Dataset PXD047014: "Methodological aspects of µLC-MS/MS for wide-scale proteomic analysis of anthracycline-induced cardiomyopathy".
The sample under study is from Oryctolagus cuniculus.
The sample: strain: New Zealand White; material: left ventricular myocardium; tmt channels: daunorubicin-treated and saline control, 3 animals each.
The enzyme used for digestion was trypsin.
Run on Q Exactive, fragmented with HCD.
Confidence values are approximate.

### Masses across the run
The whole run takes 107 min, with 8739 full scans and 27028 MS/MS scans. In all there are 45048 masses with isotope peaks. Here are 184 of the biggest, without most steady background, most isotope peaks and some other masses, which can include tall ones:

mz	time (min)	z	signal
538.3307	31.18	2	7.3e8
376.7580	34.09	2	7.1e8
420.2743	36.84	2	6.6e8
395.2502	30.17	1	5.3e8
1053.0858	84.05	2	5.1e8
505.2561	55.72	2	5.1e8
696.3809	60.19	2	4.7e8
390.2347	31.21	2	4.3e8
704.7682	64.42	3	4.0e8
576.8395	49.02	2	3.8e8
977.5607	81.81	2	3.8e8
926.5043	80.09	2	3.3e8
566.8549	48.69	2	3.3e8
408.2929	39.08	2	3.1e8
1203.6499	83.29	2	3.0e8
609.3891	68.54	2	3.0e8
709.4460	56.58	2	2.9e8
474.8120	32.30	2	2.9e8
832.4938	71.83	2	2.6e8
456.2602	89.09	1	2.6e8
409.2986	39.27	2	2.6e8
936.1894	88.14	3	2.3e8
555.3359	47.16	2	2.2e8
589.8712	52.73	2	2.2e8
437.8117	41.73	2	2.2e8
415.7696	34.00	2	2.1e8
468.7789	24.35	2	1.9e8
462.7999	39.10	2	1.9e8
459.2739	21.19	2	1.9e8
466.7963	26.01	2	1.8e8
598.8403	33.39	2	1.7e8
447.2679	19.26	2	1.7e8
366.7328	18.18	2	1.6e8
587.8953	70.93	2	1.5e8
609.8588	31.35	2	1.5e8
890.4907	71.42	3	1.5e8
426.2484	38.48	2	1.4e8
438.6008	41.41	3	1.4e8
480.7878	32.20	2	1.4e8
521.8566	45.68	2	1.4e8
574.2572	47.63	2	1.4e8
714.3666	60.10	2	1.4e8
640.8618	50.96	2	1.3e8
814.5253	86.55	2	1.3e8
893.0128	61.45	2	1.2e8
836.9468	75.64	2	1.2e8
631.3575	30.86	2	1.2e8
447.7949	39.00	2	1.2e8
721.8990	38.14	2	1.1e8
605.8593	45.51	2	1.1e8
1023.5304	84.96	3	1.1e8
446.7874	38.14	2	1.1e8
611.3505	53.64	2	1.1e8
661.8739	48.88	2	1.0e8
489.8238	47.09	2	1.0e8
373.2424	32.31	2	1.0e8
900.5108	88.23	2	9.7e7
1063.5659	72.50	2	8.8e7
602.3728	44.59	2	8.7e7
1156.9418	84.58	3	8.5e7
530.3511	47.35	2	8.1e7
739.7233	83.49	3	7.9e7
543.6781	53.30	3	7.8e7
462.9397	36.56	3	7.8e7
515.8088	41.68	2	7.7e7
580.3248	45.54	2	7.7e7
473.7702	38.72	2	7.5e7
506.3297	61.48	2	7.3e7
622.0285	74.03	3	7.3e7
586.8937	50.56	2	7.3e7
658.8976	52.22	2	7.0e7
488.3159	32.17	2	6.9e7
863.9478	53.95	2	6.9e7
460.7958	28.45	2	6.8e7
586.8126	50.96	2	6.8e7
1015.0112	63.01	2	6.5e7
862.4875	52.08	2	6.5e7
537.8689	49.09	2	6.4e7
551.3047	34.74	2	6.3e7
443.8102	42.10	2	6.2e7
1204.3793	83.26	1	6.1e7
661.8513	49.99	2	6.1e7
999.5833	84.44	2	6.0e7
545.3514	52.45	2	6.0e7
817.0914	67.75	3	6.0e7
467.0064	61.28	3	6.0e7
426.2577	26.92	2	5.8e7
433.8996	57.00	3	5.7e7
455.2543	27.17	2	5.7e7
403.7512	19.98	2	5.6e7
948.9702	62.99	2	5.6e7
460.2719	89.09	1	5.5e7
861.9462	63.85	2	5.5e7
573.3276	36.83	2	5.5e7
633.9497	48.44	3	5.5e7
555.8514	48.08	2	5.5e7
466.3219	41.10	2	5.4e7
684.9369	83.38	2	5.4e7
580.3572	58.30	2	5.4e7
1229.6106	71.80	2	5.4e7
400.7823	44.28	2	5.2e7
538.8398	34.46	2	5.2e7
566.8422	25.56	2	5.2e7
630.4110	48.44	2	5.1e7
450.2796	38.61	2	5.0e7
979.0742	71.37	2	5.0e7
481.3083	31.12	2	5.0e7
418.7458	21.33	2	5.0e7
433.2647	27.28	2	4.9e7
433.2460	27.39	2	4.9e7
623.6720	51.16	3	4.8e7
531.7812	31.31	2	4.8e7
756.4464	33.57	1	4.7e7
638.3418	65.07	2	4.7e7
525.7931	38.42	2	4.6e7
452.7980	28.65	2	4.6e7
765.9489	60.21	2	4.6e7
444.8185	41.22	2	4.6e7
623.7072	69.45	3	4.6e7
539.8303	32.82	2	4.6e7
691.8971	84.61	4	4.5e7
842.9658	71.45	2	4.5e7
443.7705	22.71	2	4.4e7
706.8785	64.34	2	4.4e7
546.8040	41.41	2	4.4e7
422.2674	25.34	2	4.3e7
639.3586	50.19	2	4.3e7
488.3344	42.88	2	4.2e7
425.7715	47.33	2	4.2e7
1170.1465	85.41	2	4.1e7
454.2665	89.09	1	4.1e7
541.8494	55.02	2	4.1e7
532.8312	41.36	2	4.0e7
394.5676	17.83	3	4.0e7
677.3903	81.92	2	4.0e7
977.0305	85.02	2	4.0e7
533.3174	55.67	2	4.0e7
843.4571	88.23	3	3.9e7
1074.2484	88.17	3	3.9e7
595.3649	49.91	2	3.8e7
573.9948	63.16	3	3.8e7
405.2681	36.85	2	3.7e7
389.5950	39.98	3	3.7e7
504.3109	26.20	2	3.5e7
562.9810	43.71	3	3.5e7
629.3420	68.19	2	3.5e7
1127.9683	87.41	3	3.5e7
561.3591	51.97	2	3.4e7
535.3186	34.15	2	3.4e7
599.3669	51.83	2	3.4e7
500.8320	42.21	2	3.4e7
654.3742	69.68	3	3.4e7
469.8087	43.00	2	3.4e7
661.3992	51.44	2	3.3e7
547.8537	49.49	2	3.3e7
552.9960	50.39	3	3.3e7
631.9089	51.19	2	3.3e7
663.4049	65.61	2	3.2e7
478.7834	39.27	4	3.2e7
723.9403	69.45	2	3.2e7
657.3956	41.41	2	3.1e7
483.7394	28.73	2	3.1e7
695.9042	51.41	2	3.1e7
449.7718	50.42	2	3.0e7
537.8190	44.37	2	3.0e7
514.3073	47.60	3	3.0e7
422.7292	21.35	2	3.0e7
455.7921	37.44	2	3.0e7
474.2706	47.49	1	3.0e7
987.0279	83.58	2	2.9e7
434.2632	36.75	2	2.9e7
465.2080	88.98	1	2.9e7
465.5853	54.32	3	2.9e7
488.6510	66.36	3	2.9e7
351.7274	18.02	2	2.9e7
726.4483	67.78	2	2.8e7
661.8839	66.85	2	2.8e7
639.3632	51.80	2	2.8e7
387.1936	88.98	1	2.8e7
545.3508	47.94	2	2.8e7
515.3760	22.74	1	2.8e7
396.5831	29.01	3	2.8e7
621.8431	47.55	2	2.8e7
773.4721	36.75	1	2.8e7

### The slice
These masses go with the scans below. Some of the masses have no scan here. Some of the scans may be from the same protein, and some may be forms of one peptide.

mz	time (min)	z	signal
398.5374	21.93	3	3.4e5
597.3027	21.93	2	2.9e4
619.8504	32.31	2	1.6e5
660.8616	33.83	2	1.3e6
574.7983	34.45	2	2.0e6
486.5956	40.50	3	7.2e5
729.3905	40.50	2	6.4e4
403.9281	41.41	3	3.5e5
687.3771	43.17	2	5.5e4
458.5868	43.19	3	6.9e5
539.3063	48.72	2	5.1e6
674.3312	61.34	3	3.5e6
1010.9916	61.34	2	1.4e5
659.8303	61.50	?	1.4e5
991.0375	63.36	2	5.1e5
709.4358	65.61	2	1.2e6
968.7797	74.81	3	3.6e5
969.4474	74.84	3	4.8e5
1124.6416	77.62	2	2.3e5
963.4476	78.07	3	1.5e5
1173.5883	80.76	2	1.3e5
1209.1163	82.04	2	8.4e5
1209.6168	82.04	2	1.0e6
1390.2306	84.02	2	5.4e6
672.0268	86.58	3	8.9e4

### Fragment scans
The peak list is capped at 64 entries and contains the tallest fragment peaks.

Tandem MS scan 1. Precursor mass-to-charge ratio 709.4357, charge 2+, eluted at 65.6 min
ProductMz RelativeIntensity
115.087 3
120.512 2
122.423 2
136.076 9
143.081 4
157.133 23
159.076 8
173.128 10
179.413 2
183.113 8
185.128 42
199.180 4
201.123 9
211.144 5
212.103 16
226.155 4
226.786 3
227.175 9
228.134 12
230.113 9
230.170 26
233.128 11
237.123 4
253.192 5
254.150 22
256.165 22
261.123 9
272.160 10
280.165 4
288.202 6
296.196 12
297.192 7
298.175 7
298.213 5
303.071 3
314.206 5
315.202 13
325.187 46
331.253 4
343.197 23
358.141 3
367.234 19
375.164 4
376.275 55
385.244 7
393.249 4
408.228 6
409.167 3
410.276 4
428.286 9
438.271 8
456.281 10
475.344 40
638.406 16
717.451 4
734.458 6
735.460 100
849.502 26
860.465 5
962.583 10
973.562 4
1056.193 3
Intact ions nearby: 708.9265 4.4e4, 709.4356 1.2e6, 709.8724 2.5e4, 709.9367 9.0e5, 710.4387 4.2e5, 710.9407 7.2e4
Call: LAASILNPYVK[+229.1629]
Assignment confidence: secure, 99%
Source protein: ATP synthase peripheral stalk subunit OSCP, mitochondrial (ATP5PO, A0A5F9C153)
Ions assigned:
mz,ion
115.087,int(AA-CO)
136.076,Imm-Y
143.081,int(AA)
157.133,a2
159.076,int(AS)
173.128,int(SI-CO)
183.113,int(SI-H2O)
185.128,b2
199.180,int(IL-CO)
201.123,int(SI)
212.103,int(NP)
227.175,int(IL)
228.134,int(LN)
230.113,int(AAS)
230.170,intact tag
233.128,int(PY-CO)
254.150,int(ASI-H2O)
256.165,b3
261.123,int(PY)
272.160,int(ASI)
296.196,int(SIL-H2O)
314.206,int(SIL)
315.202,a4
325.187,b4-H2O
343.197,b4
375.164,int(NPY)
376.275,y1
385.244,int(ASIL)
428.286,a5
438.271,b5-H2O
456.281,b5
475.344,y2
638.406,y3
717.451,y4-H2O
735.460,y4
849.502,y5
962.583,y6

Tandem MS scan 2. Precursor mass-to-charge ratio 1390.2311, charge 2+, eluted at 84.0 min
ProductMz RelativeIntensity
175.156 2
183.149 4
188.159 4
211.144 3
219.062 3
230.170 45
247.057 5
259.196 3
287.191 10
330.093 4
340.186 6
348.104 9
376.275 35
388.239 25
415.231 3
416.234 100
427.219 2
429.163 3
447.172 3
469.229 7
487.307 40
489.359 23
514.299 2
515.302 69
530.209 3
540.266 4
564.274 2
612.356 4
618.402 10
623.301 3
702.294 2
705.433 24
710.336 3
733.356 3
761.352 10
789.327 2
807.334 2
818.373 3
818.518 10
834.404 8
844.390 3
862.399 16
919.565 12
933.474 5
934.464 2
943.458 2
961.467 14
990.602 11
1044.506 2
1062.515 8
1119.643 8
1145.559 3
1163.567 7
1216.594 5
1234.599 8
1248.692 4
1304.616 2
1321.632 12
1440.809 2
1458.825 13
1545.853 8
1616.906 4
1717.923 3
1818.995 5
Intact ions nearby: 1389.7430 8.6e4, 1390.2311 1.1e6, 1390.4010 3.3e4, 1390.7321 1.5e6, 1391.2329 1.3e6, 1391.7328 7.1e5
Call: [+229.1629]-GEVPC[+45.9877]TVTTASPLEEATLSELK[+229.1629]
Assignment confidence: secure, 99%
Source protein: ATP synthase peripheral stalk subunit OSCP, mitochondrial (ATP5PO, A0A5F9C153)
Ions assigned:
mz,ion
183.149,int(PL-CO)
211.144,int(PL)
219.062,int(PC[+45.9877]-CO)
230.170,intact tag
247.057,int(PC[+45.9877])
259.196,a1
287.191,b1
330.093,int(PC[+45.9877]T-H2O)
340.186,int(PLE)
348.104,int(PC[+45.9877]T)
376.275,y1
388.239,a2
416.234,b2
427.219,int(SPLE)
447.172,int(VPC[+45.9877]T)
469.229,int(PLEE)
487.307,a3
489.359,y2
515.302,b3
540.266,int(PLEEA)
612.356,b4
618.402,y3
705.433,y4
733.356,a5
761.352,b5
818.518,y5
834.404,a6
844.390,b6-H2O
862.399,b6
919.565,y6
933.474,a7
943.458,b7-H2O
961.467,b7
990.602,y7
1044.506,b8-H2O
1062.515,b8
1119.643,y8
1145.559,b9-H2O
1163.567,b9
1216.594,b10-H2O
1234.599,b10
1248.692,y9
1321.632,b11
1440.809,y11-H2O
1458.825,y11
1545.853,y12
1616.906,y13
1818.995,y15

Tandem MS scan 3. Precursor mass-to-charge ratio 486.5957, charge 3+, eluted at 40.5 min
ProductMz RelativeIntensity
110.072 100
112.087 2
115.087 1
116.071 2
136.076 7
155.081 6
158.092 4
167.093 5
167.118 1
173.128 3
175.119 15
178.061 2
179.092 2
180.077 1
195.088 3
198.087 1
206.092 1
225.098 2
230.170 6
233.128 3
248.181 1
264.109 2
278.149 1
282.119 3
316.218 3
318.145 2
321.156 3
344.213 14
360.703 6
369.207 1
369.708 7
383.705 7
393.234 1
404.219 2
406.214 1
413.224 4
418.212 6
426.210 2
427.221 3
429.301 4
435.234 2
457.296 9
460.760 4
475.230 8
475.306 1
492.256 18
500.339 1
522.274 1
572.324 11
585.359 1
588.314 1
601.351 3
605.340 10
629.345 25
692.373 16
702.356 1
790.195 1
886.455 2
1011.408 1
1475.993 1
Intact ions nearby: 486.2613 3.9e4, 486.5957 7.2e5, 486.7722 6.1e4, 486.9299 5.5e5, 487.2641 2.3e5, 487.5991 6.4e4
Call: [+229.1629]-NLN[+0.9840]GHSIGPYR
Assignment confidence: secure, 99%
Source protein: Methionine aminopeptidase 2 (METAP2, G1U6X4)
Ions assigned:
mz,ion
110.072,Imm-H
112.087,Imm-R-NH3
136.076,Imm-Y
155.081,int(GP)
158.092,y1-NH3
167.093,int(GH-CO)
175.119,y1
195.088,int(GH)
225.098,int(HS)
230.170,intact tag
264.109,int(GHS-H2O)
282.119,int(GHS)
316.218,a1
318.145,int(GPY)
321.156,y2-NH3
344.213,b1
383.705,b5 2+
406.214,y7-H2O 2+
418.212,y3-NH3
427.221,b6 2+
429.301,a2
435.234,y3
457.296,b2
475.230,y4-NH3
492.256,y4
572.324,b3
588.314,y5-NH3
601.351,a4
605.340,y5
629.345,b4
692.373,y6
886.455,y8

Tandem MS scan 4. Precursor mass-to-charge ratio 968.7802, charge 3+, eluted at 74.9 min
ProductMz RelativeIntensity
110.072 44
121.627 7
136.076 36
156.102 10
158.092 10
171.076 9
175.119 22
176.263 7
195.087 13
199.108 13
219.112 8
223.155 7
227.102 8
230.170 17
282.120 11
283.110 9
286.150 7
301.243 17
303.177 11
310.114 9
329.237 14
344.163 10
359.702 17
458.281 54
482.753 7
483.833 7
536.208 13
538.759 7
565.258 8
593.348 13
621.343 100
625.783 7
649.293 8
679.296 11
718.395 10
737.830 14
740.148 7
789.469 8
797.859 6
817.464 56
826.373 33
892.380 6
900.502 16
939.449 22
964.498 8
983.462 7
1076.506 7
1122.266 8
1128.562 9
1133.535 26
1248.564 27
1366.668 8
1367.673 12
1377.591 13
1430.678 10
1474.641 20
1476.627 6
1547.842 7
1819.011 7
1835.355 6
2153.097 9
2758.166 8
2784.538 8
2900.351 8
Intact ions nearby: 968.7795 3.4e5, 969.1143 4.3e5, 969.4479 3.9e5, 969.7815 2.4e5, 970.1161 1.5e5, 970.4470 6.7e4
Call: [+229.1629]-VEYPVM[+15.9949]YSTDPEN[+0.9840]GHLFNC[+45.9877]IQR
Assignment confidence: secure, 99%
Source protein: Glutathione S-transferase 3, mitochondrial (MGST3, A0A5F9DVT4)
Ions assigned:
mz,ion
110.072,Imm-H
136.076,Imm-Y
158.092,y1-NH3
175.119,y1
195.087,int(GH)
199.108,int(PE-CO)
227.102,int(PE)
230.170,intact tag
286.150,y2-NH3
301.243,a1
303.177,y2
310.114,int(N[+0.9840]GH)
329.237,b1
344.163,int(PVM[+15.9949])
458.281,b2
536.208,int(PEN[+0.9840]GH)
538.759,y8 2+
565.258,y4
593.348,a3
621.343,b3
649.293,int(PEN[+0.9840]GHL)
679.296,y5
718.395,b4
737.830,y12 2+
789.469,a5
817.464,b5
826.373,y6
900.502,b6-CH4SO
939.449,y7
964.498,b6
1076.506,y8
1133.535,y9
1248.564,y10
1366.668,b10-CH4SO
1367.673,b10-CH4SO 13C
1377.591,y11
1430.678,b10
1474.641,y12

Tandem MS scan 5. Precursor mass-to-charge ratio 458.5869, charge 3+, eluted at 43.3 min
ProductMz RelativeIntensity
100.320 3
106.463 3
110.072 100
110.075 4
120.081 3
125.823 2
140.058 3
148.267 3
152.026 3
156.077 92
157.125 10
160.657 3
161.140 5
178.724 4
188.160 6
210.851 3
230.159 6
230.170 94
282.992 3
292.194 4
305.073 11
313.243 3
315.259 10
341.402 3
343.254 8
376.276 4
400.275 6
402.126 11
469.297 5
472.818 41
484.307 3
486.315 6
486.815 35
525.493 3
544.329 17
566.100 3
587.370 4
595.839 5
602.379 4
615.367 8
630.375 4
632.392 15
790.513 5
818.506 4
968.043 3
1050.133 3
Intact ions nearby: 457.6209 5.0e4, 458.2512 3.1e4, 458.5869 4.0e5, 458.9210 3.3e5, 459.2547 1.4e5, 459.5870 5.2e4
Call: [+229.1629]-LGSGAK[+229.1629]PC[+45.9877]H
Assignment confidence: secure, 99%
Source protein: Glutathione S-transferase 3, mitochondrial (MGST3, A0A5F9DVT4)
Ions assigned:
mz,ion
110.072,Imm-H
156.077,y1
230.170,intact tag
305.073,y2
315.259,a1
343.254,b1
400.275,b2
402.126,y3
469.297,b3-H2O
486.815,b6 2+
544.329,b4
587.370,a5
615.367,b5

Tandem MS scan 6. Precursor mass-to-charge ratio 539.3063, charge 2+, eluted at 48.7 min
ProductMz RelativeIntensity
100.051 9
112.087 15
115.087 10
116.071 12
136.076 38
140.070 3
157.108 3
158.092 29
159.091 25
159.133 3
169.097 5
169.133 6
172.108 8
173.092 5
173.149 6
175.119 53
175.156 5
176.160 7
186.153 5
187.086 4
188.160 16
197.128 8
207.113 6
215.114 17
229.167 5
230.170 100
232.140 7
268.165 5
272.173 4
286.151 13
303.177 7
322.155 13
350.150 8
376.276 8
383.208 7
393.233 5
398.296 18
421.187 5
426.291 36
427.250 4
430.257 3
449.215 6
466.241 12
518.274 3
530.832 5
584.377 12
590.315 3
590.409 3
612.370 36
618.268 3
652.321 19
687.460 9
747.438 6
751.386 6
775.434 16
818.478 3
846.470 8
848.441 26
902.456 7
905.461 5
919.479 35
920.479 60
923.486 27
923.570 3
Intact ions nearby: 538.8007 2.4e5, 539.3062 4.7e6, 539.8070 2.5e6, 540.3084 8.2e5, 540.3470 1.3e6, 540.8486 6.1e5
Call: [+229.1629]-PVWYAGR
Assignment confidence: secure, 99%
Source protein: 2-oxoglutarate dehydrogenase complex component E1 (OGDH, G1SHI9)
Ions assigned:
mz,ion
112.087,Imm-R-NH3
136.076,Imm-Y
157.108,y1-H2O
158.092,y1-NH3
159.091,Imm-W
175.119,y1
215.114,y2-NH3
230.170,intact tag
232.140,y2
286.151,y3-NH3
303.177,y3
322.155,int(WY-CO)
350.150,int(WY)
398.296,a2
421.187,int(WYA)
426.291,b2
449.215,y4-NH3
466.241,y4
584.377,a3
612.370,b3
652.321,y5
747.438,a4
751.386,y6
775.434,b4
818.478,a5
846.470,b5

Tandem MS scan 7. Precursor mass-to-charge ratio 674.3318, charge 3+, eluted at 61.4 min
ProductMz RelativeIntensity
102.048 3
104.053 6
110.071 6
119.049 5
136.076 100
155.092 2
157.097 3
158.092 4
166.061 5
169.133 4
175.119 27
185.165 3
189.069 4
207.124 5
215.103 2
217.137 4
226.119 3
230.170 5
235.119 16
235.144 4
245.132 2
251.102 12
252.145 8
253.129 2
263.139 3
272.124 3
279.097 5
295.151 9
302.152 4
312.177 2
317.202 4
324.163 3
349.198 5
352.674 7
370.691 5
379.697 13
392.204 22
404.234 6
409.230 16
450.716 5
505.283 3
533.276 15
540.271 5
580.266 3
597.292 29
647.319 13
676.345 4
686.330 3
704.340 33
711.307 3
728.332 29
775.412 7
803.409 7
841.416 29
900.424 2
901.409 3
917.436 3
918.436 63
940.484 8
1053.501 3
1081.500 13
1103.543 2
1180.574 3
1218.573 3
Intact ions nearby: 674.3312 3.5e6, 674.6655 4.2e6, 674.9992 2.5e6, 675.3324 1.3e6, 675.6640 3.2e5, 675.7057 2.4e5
Call: [+229.1629]-SSENGVDYVIMGMPHR
Assignment confidence: secure, 99%
Source protein: 2-oxoglutarate dehydrogenase complex component E1 (OGDH, G1SHI9)
Ions assigned:
mz,ion
104.053,Imm-M
110.071,Imm-H
136.076,Imm-Y
157.097,int(GV)
158.092,y1-NH3
175.119,y1
189.069,int(MG)
207.124,int(PH-CO)
215.103,int(VD)
217.137,int(IM-CO)
230.170,intact tag
235.119,int(PH)
235.144,int(YV-CO)
245.132,int(IM)
251.102,int(DY-CO)
263.139,int(YV)
272.124,int(GVD)
279.097,int(DY)
295.151,y2-NH3
302.152,int(IMG)
312.177,y2
317.202,b1
392.204,y3-NH3
404.234,b2
409.230,y3
505.283,a3
533.276,b3
540.271,y4
580.266,y5-NH3
597.292,y5
647.319,b4
676.345,a5
686.330,b5-H2O
704.340,b5
711.307,y6-NH3
728.332,y6
775.412,a6
803.409,b6
841.416,y7
900.424,b7-H2O
901.409,b7-NH3
918.436,b7
940.484,y8
1053.501,a8
1081.500,b8
1103.543,y9
1180.574,b9
1218.573,y10

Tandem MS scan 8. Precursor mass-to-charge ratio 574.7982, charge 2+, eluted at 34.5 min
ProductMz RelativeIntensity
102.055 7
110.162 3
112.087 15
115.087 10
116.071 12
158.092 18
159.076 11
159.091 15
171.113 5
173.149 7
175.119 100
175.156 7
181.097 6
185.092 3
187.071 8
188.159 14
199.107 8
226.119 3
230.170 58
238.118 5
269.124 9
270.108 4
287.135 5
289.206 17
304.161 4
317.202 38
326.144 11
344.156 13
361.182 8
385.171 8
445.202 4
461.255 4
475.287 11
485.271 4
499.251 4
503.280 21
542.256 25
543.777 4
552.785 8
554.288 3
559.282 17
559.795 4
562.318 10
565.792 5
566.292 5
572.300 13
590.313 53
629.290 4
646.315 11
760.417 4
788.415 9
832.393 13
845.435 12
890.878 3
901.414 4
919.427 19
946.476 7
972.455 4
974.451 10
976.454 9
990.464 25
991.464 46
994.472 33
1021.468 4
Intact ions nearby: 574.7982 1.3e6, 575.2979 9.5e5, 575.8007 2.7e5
Call: [+229.1629]-SWSPTGER
Assignment confidence: secure, 99%
Source protein: CD34 molecule (CD34, A0A5F9CGD3)
Ions assigned:
mz,ion
102.055,Imm-E
112.087,Imm-R-NH3
158.092,y1-NH3
159.076,int(TG)
159.091,Imm-W
171.113,int(PT-CO)
175.119,y1
181.097,int(PT-H2O)
185.092,int(SP)
187.071,int(GE)
199.107,int(PT)
230.170,intact tag
287.135,y2-NH3
289.206,a1
304.161,y2
317.202,b1
344.156,y3-NH3
361.182,y3
385.171,int(PTGE)
445.202,y4-NH3
475.287,a2
485.271,b2-H2O
503.280,b2
542.256,y5-NH3
559.282,y5
562.318,a3
565.792,precursor-H2O 2+
566.292,precursor-H2O 2+ 13C
572.300,b3-H2O
590.313,b3
629.290,y6-NH3
646.315,y6
760.417,a5
788.415,b5
832.393,y7
845.435,b6

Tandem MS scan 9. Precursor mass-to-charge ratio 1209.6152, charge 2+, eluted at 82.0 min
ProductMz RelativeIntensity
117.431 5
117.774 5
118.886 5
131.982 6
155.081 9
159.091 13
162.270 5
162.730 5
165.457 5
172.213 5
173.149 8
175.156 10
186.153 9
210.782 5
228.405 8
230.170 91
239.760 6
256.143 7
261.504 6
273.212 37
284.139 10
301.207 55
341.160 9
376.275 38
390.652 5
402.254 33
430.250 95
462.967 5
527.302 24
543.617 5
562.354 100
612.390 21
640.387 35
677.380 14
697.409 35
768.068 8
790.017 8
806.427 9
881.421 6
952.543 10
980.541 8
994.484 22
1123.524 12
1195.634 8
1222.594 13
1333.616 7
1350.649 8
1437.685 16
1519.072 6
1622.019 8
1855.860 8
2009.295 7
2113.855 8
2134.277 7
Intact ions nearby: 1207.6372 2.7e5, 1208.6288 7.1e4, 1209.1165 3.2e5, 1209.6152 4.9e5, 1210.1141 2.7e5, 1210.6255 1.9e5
Call: [+229.1629]-AEPLGPWSQVEGMEDWK[+229.1629] as its M+1 isotope
Assignment confidence: secure, 99%
Source protein: Zinc-alpha-2-glycoprotein (AZGP1, G1TN25)
Ions assigned:
mz,ion
155.081,int(GP)
159.091,Imm-W
230.170,intact tag
256.143,int(PW-CO)
273.212,a1
284.139,int(PW)
301.207,b1
341.160,int(GPW)
376.275,y1
402.254,a2
430.250,b2
527.302,b3
562.354,y2
612.390,a4
640.387,b4
677.380,y3
697.409,b5
806.427,y4
952.543,a7
980.541,b7
994.484,y6
1123.524,y7
1195.634,b9
1222.594,y8
1333.616,y9-NH3
1350.649,y9
1437.685,y10
1855.860,b15

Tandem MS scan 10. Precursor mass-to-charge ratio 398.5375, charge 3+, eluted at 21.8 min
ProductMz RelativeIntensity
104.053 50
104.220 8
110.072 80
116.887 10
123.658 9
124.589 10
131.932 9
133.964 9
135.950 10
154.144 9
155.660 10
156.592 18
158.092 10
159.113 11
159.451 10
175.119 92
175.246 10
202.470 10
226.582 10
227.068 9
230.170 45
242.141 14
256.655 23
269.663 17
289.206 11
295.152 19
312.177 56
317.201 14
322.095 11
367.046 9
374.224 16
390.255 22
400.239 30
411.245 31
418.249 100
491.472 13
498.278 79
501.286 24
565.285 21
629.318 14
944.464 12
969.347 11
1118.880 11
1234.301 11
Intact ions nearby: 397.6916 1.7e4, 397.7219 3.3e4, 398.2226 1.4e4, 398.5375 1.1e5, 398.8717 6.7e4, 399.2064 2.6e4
Call: [+229.1629]-STM[+15.9949]MSVHR
Assignment confidence: secure, 99%
Source protein: ATP synthase peripheral stalk subunit OSCP, mitochondrial (ATP5PO, A0A5F9C153)
Ions assigned:
mz,ion
104.053,Imm-M
110.072,Imm-H
156.592,y2 2+
158.092,y1-NH3
175.119,y1
230.170,intact tag
289.206,a1
295.152,y2-NH3
312.177,y2
317.201,b1
390.255,a2
400.239,b2-H2O
411.245,y3
418.249,b2
498.278,y4
501.286,b3-CH4SO
565.285,b3
629.318,y5

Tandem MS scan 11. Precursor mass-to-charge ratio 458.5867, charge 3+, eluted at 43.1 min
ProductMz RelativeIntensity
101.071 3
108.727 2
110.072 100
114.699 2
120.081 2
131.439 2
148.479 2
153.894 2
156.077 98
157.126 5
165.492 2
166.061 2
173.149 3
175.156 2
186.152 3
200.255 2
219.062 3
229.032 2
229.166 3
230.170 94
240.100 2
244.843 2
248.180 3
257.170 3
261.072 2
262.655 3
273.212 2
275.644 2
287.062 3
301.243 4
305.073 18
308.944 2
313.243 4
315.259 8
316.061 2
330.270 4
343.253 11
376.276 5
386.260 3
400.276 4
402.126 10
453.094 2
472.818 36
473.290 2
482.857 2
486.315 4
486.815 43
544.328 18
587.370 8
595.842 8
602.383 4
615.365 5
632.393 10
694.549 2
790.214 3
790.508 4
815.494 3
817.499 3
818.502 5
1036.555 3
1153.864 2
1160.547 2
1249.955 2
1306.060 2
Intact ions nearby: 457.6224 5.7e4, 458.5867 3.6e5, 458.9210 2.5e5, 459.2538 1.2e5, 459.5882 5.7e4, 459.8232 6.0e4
Same precursor as scan 5 and at about the same time. Recurring here: that scan's b1, b2, b4, b5, b6 2+, y1, y2 and y3.
Call: [+229.1629]-LGSGAK[+229.1629]PC[+45.9877]H
Assignment confidence: secure, 99%
Source protein: Glutathione S-transferase 3, mitochondrial (MGST3, A0A5F9DVT4)
Ions assigned:
mz,ion
110.072,Imm-H
156.077,y1
230.170,intact tag
287.062,y2-H2O
305.073,y2
315.259,a1
343.253,b1
400.276,b2
402.126,y3
486.815,b6 2+
544.328,b4
587.370,a5
615.365,b5

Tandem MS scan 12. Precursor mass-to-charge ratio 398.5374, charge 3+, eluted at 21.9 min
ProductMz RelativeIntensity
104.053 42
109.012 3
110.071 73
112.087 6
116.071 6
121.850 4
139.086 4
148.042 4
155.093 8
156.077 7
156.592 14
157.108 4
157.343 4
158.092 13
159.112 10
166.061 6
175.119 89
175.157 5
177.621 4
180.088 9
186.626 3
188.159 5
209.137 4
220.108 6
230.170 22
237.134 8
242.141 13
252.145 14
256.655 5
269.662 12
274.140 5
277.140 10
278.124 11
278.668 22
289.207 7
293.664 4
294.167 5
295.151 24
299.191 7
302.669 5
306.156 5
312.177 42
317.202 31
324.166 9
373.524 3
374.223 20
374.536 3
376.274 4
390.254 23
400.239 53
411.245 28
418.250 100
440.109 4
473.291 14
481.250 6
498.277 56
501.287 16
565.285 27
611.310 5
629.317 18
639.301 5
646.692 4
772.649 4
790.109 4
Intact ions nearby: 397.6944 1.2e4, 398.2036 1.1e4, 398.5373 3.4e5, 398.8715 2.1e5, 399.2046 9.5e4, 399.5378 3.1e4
Same precursor as scan 10 and at about the same time. Recurring here: that scan's b2, b3, y1, y2, y2 2+, y3, y4 and y5.
Call: [+229.1629]-STM[+15.9949]MSVHR
Assignment confidence: secure, 99%
Source protein: ATP synthase peripheral stalk subunit OSCP, mitochondrial (ATP5PO, A0A5F9C153)
Ions assigned:
mz,ion
104.053,Imm-M
110.071,Imm-H
112.087,Imm-R-NH3
156.592,y2 2+
157.108,y1-H2O
158.092,y1-NH3
175.119,y1
209.137,int(VH-CO)
230.170,intact tag
237.134,int(VH)
289.207,a1
294.167,y2-H2O
295.151,y2-NH3
306.156,y5-H2O 2+
312.177,y2
317.202,b1
324.166,int(SVH)
390.254,a2
400.239,b2-H2O
411.245,y3
418.250,b2
481.250,y4-NH3
498.277,y4
501.287,b3-CH4SO
565.285,b3
611.310,y5-H2O
629.317,y5

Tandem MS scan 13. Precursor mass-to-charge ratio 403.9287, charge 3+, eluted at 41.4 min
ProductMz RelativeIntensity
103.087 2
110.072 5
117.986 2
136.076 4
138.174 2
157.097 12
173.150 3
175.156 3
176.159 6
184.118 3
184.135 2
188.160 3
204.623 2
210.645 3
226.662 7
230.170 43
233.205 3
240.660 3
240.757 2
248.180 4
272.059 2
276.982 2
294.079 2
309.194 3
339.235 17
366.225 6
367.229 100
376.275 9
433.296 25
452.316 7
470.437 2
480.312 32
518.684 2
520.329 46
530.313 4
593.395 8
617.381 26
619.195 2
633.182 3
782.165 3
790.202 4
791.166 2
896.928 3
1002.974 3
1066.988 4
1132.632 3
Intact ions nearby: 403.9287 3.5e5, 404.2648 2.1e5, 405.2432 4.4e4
Call: [+229.1629]-HILPSGK[+229.1629]
Assignment confidence: secure, 99%
Source protein: Zinc-alpha-2-glycoprotein (AZGP1, G1TN25)
Ions assigned:
mz,ion
110.072,Imm-H
184.118,b1 2+
230.170,intact tag
240.660,b2 2+
309.194,y4 2+
339.235,a1
367.229,b1
376.275,y1
433.296,y2
452.316,a2
480.312,b2
520.329,y3
593.395,b3
617.381,y4

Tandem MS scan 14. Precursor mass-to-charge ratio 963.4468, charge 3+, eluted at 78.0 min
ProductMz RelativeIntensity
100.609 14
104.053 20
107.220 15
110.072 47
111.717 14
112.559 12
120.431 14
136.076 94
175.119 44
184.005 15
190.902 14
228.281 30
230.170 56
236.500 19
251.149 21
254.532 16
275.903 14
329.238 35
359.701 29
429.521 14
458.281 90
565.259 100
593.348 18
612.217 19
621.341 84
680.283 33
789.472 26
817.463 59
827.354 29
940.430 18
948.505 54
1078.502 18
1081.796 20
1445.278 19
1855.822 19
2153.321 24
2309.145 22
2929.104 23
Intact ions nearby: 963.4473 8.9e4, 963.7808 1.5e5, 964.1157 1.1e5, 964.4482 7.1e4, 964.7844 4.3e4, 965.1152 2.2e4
Compared with scan 4, the neutral mass is about 16.00 Da lighter. The peaks in common include scan 4's b1, b2, b3, b5, y1 and y4. Moved by the same mass: scan 4's b6 to 948.505.
Call: [+229.1629]-VEYPVMYSTDPENGHLFN[+0.9840]C[+45.9877]IQR
Assignment confidence: probable, 90%
Source protein: Glutathione S-transferase 3, mitochondrial (MGST3, A0A5F9DVT4)
Ions assigned:
mz,ion
104.053,Imm-M
110.072,Imm-H
136.076,Imm-Y
175.119,y1
230.170,intact tag
251.149,int(HL)
329.238,b1
458.281,b2
565.259,y4
593.348,a3
621.341,b3
680.283,y5
789.472,a5
817.463,b5
827.354,y6
940.430,y7
948.505,b6

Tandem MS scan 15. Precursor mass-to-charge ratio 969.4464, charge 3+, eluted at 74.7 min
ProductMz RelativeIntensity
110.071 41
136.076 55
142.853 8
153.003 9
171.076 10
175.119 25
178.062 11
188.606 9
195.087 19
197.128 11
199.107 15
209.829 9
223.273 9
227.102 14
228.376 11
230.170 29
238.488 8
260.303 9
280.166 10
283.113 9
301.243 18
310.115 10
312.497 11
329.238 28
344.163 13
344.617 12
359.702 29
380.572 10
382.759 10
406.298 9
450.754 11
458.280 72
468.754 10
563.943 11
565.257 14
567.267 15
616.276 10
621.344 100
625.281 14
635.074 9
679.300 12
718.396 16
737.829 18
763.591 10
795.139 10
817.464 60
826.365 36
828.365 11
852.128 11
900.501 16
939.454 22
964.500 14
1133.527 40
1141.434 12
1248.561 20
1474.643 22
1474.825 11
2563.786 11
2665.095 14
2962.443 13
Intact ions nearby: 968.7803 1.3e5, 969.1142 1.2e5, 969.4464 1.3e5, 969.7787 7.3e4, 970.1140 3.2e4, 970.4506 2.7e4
Call: [+229.1629]-VEYPVM[+15.9949]YSTDPEN[+0.9840]GHLFNC[+45.9877]IQR as its M+2 isotope
Assignment confidence: probable, 90%
Source protein: Glutathione S-transferase 3, mitochondrial (MGST3, A0A5F9DVT4)
Ions assigned:
mz,ion
110.071,Imm-H
136.076,Imm-Y
175.119,y1
195.087,int(GH)
197.128,int(PV)
199.107,int(PE-CO)
227.102,int(PE)
230.170,intact tag
301.243,a1
310.115,int(N[+0.9840]GH)
329.238,b1
344.163,int(PVM[+15.9949])
458.280,b2
565.257,y4
567.267,y9 2+
616.276,y10-NH3 2+
621.344,b3
679.300,y5
718.396,b4
737.829,y12 2+
817.464,b5
826.365,y6
900.501,b6-CH4SO
939.454,y7
964.500,b6
1133.527,y9
1248.561,y10
1474.643,y12

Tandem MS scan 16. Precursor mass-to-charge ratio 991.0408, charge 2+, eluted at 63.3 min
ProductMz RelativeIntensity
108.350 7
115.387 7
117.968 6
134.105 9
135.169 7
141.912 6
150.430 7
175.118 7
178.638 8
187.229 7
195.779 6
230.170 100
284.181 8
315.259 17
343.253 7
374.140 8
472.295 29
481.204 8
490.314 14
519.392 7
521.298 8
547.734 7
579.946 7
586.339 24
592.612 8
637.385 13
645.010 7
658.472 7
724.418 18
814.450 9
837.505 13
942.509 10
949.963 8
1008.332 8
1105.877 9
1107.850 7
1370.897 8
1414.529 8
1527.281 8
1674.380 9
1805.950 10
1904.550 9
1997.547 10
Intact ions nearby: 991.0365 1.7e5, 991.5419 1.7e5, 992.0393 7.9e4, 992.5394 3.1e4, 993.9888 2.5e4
Call: [+229.1629]-IENVEQSDLSFNK[+229.1629]
Assignment confidence: secure, 99%
Source protein: Beta-2-microglobulin (B2M, P01885)
Ions assigned:
mz,ion
230.170,intact tag
315.259,a1
343.253,b1
472.295,b2
490.314,y2
586.339,b3
637.385,y3
724.418,y4
814.450,b5
837.505,y5
942.509,b6

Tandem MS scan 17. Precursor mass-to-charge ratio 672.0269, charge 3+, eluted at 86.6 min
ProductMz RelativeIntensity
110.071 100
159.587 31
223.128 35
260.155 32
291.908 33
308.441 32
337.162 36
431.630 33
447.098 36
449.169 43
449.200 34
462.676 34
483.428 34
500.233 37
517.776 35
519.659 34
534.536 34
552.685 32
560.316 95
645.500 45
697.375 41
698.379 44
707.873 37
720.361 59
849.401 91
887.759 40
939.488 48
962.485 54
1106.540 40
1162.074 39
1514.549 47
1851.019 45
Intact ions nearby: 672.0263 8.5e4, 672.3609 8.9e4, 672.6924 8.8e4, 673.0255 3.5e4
Call: [+229.1629]-LEVC[+45.9877]ELLLEHGAAVSR
Assignment confidence: probable, 90%
Source protein: Protein TANC1 (TANC1, A0A5F9CQK6)
Ions assigned:
mz,ion
110.071,Imm-H
337.162,int(HGAA)
560.316,y6
697.375,y7
720.361,b4
849.401,b5
939.488,y9
962.485,b6

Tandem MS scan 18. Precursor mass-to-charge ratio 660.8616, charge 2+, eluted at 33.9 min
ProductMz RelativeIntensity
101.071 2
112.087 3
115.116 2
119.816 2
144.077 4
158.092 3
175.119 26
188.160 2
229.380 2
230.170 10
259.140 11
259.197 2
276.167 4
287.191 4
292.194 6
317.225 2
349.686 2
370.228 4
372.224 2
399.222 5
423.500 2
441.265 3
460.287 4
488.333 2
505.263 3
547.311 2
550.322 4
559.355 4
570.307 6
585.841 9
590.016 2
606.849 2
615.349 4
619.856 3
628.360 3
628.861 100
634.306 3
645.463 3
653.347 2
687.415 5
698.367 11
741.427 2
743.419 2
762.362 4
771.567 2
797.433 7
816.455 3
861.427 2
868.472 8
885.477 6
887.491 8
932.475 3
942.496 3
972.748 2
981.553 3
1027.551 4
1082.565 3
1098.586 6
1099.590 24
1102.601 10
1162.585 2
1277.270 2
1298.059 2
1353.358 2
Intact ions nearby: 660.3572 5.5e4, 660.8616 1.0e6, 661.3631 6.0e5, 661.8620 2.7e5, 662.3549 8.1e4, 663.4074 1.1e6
Call: [+229.1629]-GM[+15.9949]AEQVAITR
Assignment confidence: secure, 99%
Source protein: 2-oxoglutarate dehydrogenase complex component E1 (OGDH, G1SHI9)
Ions assigned:
mz,ion
101.071,Imm-Q
112.087,Imm-R-NH3
158.092,y1-NH3
175.119,y1
230.170,intact tag
259.140,y2-NH3
259.197,a1
276.167,y2
287.191,b1
370.228,b2-CH4SO
372.224,y3-NH3
441.265,b3-CH4SO
460.287,y4
505.263,b3
559.355,y5
570.307,b4-CH4SO
628.861,precursor-CH4SO 2+
634.306,b4
687.415,y6
698.367,b5-CH4SO
762.362,b5
797.433,b6-CH4SO
816.455,y7
861.427,b6
868.472,b7-CH4SO
887.491,y8
932.475,b7
981.553,b8-CH4SO
1027.551,b8-H2O

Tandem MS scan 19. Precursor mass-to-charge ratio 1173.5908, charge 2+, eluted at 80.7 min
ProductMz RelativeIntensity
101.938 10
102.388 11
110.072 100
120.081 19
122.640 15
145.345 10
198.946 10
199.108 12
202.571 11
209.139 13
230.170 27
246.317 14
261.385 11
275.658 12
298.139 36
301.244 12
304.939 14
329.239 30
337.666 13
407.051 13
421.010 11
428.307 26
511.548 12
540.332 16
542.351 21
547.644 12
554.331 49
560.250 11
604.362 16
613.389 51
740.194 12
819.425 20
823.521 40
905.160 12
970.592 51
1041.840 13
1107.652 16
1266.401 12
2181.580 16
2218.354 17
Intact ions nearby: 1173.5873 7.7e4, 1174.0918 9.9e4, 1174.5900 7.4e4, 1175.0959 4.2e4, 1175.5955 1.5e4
Call: [+229.1629]-VVNAPIFHVNSDDPEAVMY
Assignment confidence: probable, 85%
Competing matches: anything else, outside chance, 15%
Source protein: 2-oxoglutarate dehydrogenase complex component E1 (OGDH, G1SHI9)
Ions assigned:
mz,ion
110.072,Imm-H
120.081,Imm-F
230.170,intact tag
298.139,int(PEA)
301.244,a1
329.239,b1
428.307,b2
542.351,b3
613.389,b4
819.425,b13 2+
823.521,b6
970.592,b7
1107.652,b8

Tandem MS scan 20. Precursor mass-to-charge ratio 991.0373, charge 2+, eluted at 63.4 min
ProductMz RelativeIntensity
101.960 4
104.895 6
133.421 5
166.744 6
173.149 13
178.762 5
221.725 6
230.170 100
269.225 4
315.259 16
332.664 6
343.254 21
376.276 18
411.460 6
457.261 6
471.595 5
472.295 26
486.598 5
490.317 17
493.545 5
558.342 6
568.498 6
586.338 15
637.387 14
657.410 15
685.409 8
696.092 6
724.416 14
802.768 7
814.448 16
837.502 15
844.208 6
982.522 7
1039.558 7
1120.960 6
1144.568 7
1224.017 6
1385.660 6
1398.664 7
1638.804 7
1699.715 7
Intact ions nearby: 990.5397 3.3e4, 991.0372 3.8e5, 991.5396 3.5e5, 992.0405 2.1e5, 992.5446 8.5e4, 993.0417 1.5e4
The same precursor as scan 16 and at about the same time. Recurring here: that scan's b1, b2, b3, b5, y2, y3, y4 and y5.
Call: [+229.1629]-IENVEQSDLSFNK[+229.1629]
Assignment confidence: secure, 99%
Source protein: Beta-2-microglobulin (B2M, P01885)
Ions assigned:
mz,ion
230.170,intact tag
315.259,a1
343.254,b1
376.276,y1
472.295,b2
490.317,y2
558.342,a3
586.338,b3
637.387,y3
657.410,a4
685.409,b4
724.416,y4
814.448,b5
837.502,y5
982.522,precursor-NH3 2+
1039.558,y7
1144.568,b8
1638.804,y12

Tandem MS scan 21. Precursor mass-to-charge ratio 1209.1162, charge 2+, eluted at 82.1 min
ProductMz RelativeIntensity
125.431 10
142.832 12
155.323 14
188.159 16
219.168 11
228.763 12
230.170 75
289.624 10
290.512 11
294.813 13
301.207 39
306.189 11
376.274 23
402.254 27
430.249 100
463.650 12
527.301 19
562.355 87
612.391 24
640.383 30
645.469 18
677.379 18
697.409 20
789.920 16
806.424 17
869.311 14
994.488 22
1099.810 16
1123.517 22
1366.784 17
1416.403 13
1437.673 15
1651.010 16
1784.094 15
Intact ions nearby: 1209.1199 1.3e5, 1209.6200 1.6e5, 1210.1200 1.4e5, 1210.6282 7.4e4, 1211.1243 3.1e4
Call: [+229.1629]-AEPLGPWSQVEGMEDWK[+229.1629]
Assignment confidence: secure, 99%
Source protein: Zinc-alpha-2-glycoprotein (AZGP1, G1TN25)
Ions assigned:
mz,ion
230.170,intact tag
301.207,b1
376.274,y1
402.254,a2
430.249,b2
527.301,b3
562.355,y2
612.391,a4
640.383,b4
677.379,y3
697.409,b5
806.424,y4
994.488,y6
1123.517,y7
1437.673,y10

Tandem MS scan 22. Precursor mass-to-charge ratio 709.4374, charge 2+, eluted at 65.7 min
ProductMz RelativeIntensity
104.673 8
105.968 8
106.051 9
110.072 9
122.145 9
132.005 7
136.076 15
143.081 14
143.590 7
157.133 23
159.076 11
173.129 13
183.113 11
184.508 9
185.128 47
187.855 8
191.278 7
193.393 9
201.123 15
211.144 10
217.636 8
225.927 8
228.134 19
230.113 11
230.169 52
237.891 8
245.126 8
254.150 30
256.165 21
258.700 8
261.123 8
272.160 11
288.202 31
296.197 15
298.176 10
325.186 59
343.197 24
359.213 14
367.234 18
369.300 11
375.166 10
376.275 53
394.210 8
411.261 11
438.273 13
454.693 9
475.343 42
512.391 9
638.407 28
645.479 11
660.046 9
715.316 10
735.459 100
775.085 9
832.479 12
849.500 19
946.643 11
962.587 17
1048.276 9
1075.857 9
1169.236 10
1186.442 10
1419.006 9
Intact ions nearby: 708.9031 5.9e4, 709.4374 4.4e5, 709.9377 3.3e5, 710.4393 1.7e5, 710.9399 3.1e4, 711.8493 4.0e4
The same precursor as scan 1 and at about the same time. Shared peaks include scan 1's b3, b4, y1, y2, y3, y4, y5 and y6.
Call: LAASILNPYVK[+229.1629]
Assignment confidence: secure, 99%
Source protein: ATP synthase peripheral stalk subunit OSCP, mitochondrial (ATP5PO, A0A5F9C153)
Ions assigned:
mz,ion
136.076,Imm-Y
143.081,int(AA)
157.133,a2
159.076,int(AS)
173.129,int(SI-CO)
183.113,int(SI-H2O)
185.128,b2
201.123,int(SI)
228.134,int(LN)
230.113,int(AAS)
230.169,intact tag
254.150,int(ASI-H2O)
256.165,b3
261.123,int(PY)
272.160,int(ASI)
325.186,b4-H2O
343.197,b4
375.166,int(NPY)
376.275,y1
438.273,b5-H2O
475.343,y2
638.407,y3
735.459,y4
832.479,y5-NH3
849.500,y5
962.587,y6

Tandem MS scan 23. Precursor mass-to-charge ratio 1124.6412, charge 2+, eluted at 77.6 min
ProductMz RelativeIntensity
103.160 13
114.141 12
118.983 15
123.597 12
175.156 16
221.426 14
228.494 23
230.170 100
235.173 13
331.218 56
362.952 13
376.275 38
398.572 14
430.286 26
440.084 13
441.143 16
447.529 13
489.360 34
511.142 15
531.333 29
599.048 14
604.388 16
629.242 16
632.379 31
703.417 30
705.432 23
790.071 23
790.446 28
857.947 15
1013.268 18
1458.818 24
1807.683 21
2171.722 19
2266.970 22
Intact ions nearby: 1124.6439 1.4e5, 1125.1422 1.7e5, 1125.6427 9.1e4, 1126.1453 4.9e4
Relative to scan 2, this peptide measures about 531.18 Da lighter. Recurring here: that scan's y1, y2, y4 and y11. Shifted by that mass: that scan's b6 to 331.218 (b1 here), b7 to 430.286 (b2 here), b8 to 531.333 (b3 here), b9 to 632.379 (b4 here), b10 to 703.417 (b5 here).
Call: [+229.1629]-TVTTASPLEEATLSELK[+229.1629]
Assignment confidence: secure, 99%
Source protein: ATP synthase peripheral stalk subunit OSCP, mitochondrial (ATP5PO, A0A5F9C153)
Ions assigned:
mz,ion
230.170,intact tag
331.218,b1
376.275,y1
430.286,b2
489.360,y2
531.333,b3
604.388,a4
632.379,b4
703.417,b5
705.432,y4
790.446,b6
1458.818,y11

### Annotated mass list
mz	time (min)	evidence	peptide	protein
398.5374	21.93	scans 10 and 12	[+229.1629]-STM[+15.9949]MSVHR	ATP5PO
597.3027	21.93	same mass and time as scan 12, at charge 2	[+229.1629]-STM[+15.9949]MSVHR	ATP5PO
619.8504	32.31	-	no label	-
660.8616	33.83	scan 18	[+229.1629]-GM[+15.9949]AEQVAITR	OGDH
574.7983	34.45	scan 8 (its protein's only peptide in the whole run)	[+229.1629]-SWSPTGER	CD34 (rests on one peptide)
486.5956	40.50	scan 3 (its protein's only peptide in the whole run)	[+229.1629]-NLN[+0.9840]GHSIGPYR	METAP2 (rests on one peptide)
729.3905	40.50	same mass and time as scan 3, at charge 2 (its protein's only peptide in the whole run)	[+229.1629]-NLN[+0.9840]GHSIGPYR	METAP2 (rests on one peptide)
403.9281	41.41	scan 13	[+229.1629]-HILPSGK[+229.1629]	AZGP1
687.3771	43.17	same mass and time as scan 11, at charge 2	[+229.1629]-LGSGAK[+229.1629]PC[+45.9877]H	MGST3
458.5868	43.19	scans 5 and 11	[+229.1629]-LGSGAK[+229.1629]PC[+45.9877]H	MGST3
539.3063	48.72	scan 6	[+229.1629]-PVWYAGR	OGDH
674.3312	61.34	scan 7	[+229.1629]-SSENGVDYVIMGMPHR	OGDH
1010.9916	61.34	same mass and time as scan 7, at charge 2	[+229.1629]-SSENGVDYVIMGMPHR	OGDH
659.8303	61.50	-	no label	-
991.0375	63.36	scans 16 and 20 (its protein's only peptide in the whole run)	[+229.1629]-IENVEQSDLSFNK[+229.1629]	B2M (rests on one peptide)
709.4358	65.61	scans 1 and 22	LAASILNPYVK[+229.1629]	ATP5PO
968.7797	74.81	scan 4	[+229.1629]-VEYPVM[+15.9949]YSTDPEN[+0.9840]GHLFNC[+45.9877]IQR	MGST3
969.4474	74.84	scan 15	[+229.1629]-VEYPVM[+15.9949]YSTDPEN[+0.9840]GHLFNC[+45.9877]IQR as its M+2 isotope	MGST3
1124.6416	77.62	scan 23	[+229.1629]-TVTTASPLEEATLSELK[+229.1629]	ATP5PO
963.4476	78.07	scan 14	[+229.1629]-VEYPVMYSTDPENGHLFN[+0.9840]C[+45.9877]IQR	MGST3
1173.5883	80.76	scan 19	[+229.1629]-VVNAPIFHVNSDDPEAVMY	OGDH
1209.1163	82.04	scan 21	[+229.1629]-AEPLGPWSQVEGMEDWK[+229.1629]	AZGP1
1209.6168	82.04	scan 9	[+229.1629]-AEPLGPWSQVEGMEDWK[+229.1629] as its M+1 isotope	AZGP1
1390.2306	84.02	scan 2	[+229.1629]-GEVPC[+45.9877]TVTTASPLEEATLSELK[+229.1629]	ATP5PO
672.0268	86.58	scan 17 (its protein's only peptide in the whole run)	[+229.1629]-LEVC[+45.9877]ELLLEHGAAVSR	TANC1 (rests on one peptide)

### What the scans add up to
- Scans 1, 2, 10, 12, 22 and 23: 4 peptides of ATP synthase peripheral stalk subunit OSCP, mitochondrial (ATP5PO, A0A5F9C153). These scans cover residues 74-84 and 129-158 of its 234 residues.
- Scans 4, 5, 11, 14 and 15: 2 peptides of Glutathione S-transferase 3, mitochondrial (MGST3, A0A5F9DVT4). These scans cover residues 58-79 and 164-172 of its 172 residues.
- Scans 6, 7, 18 and 19: 4 peptides of 2-oxoglutarate dehydrogenase complex component E1 (OGDH, G1SHI9). These scans cover residues 291-306, 461-479, 914-923 and 976-982 of its 1050 residues.
- Scans 9, 13 and 21: 2 peptides of Zinc-alpha-2-glycoprotein (AZGP1, G1TN25). These scans cover residues 68-84 and 253-259 of its 313 residues.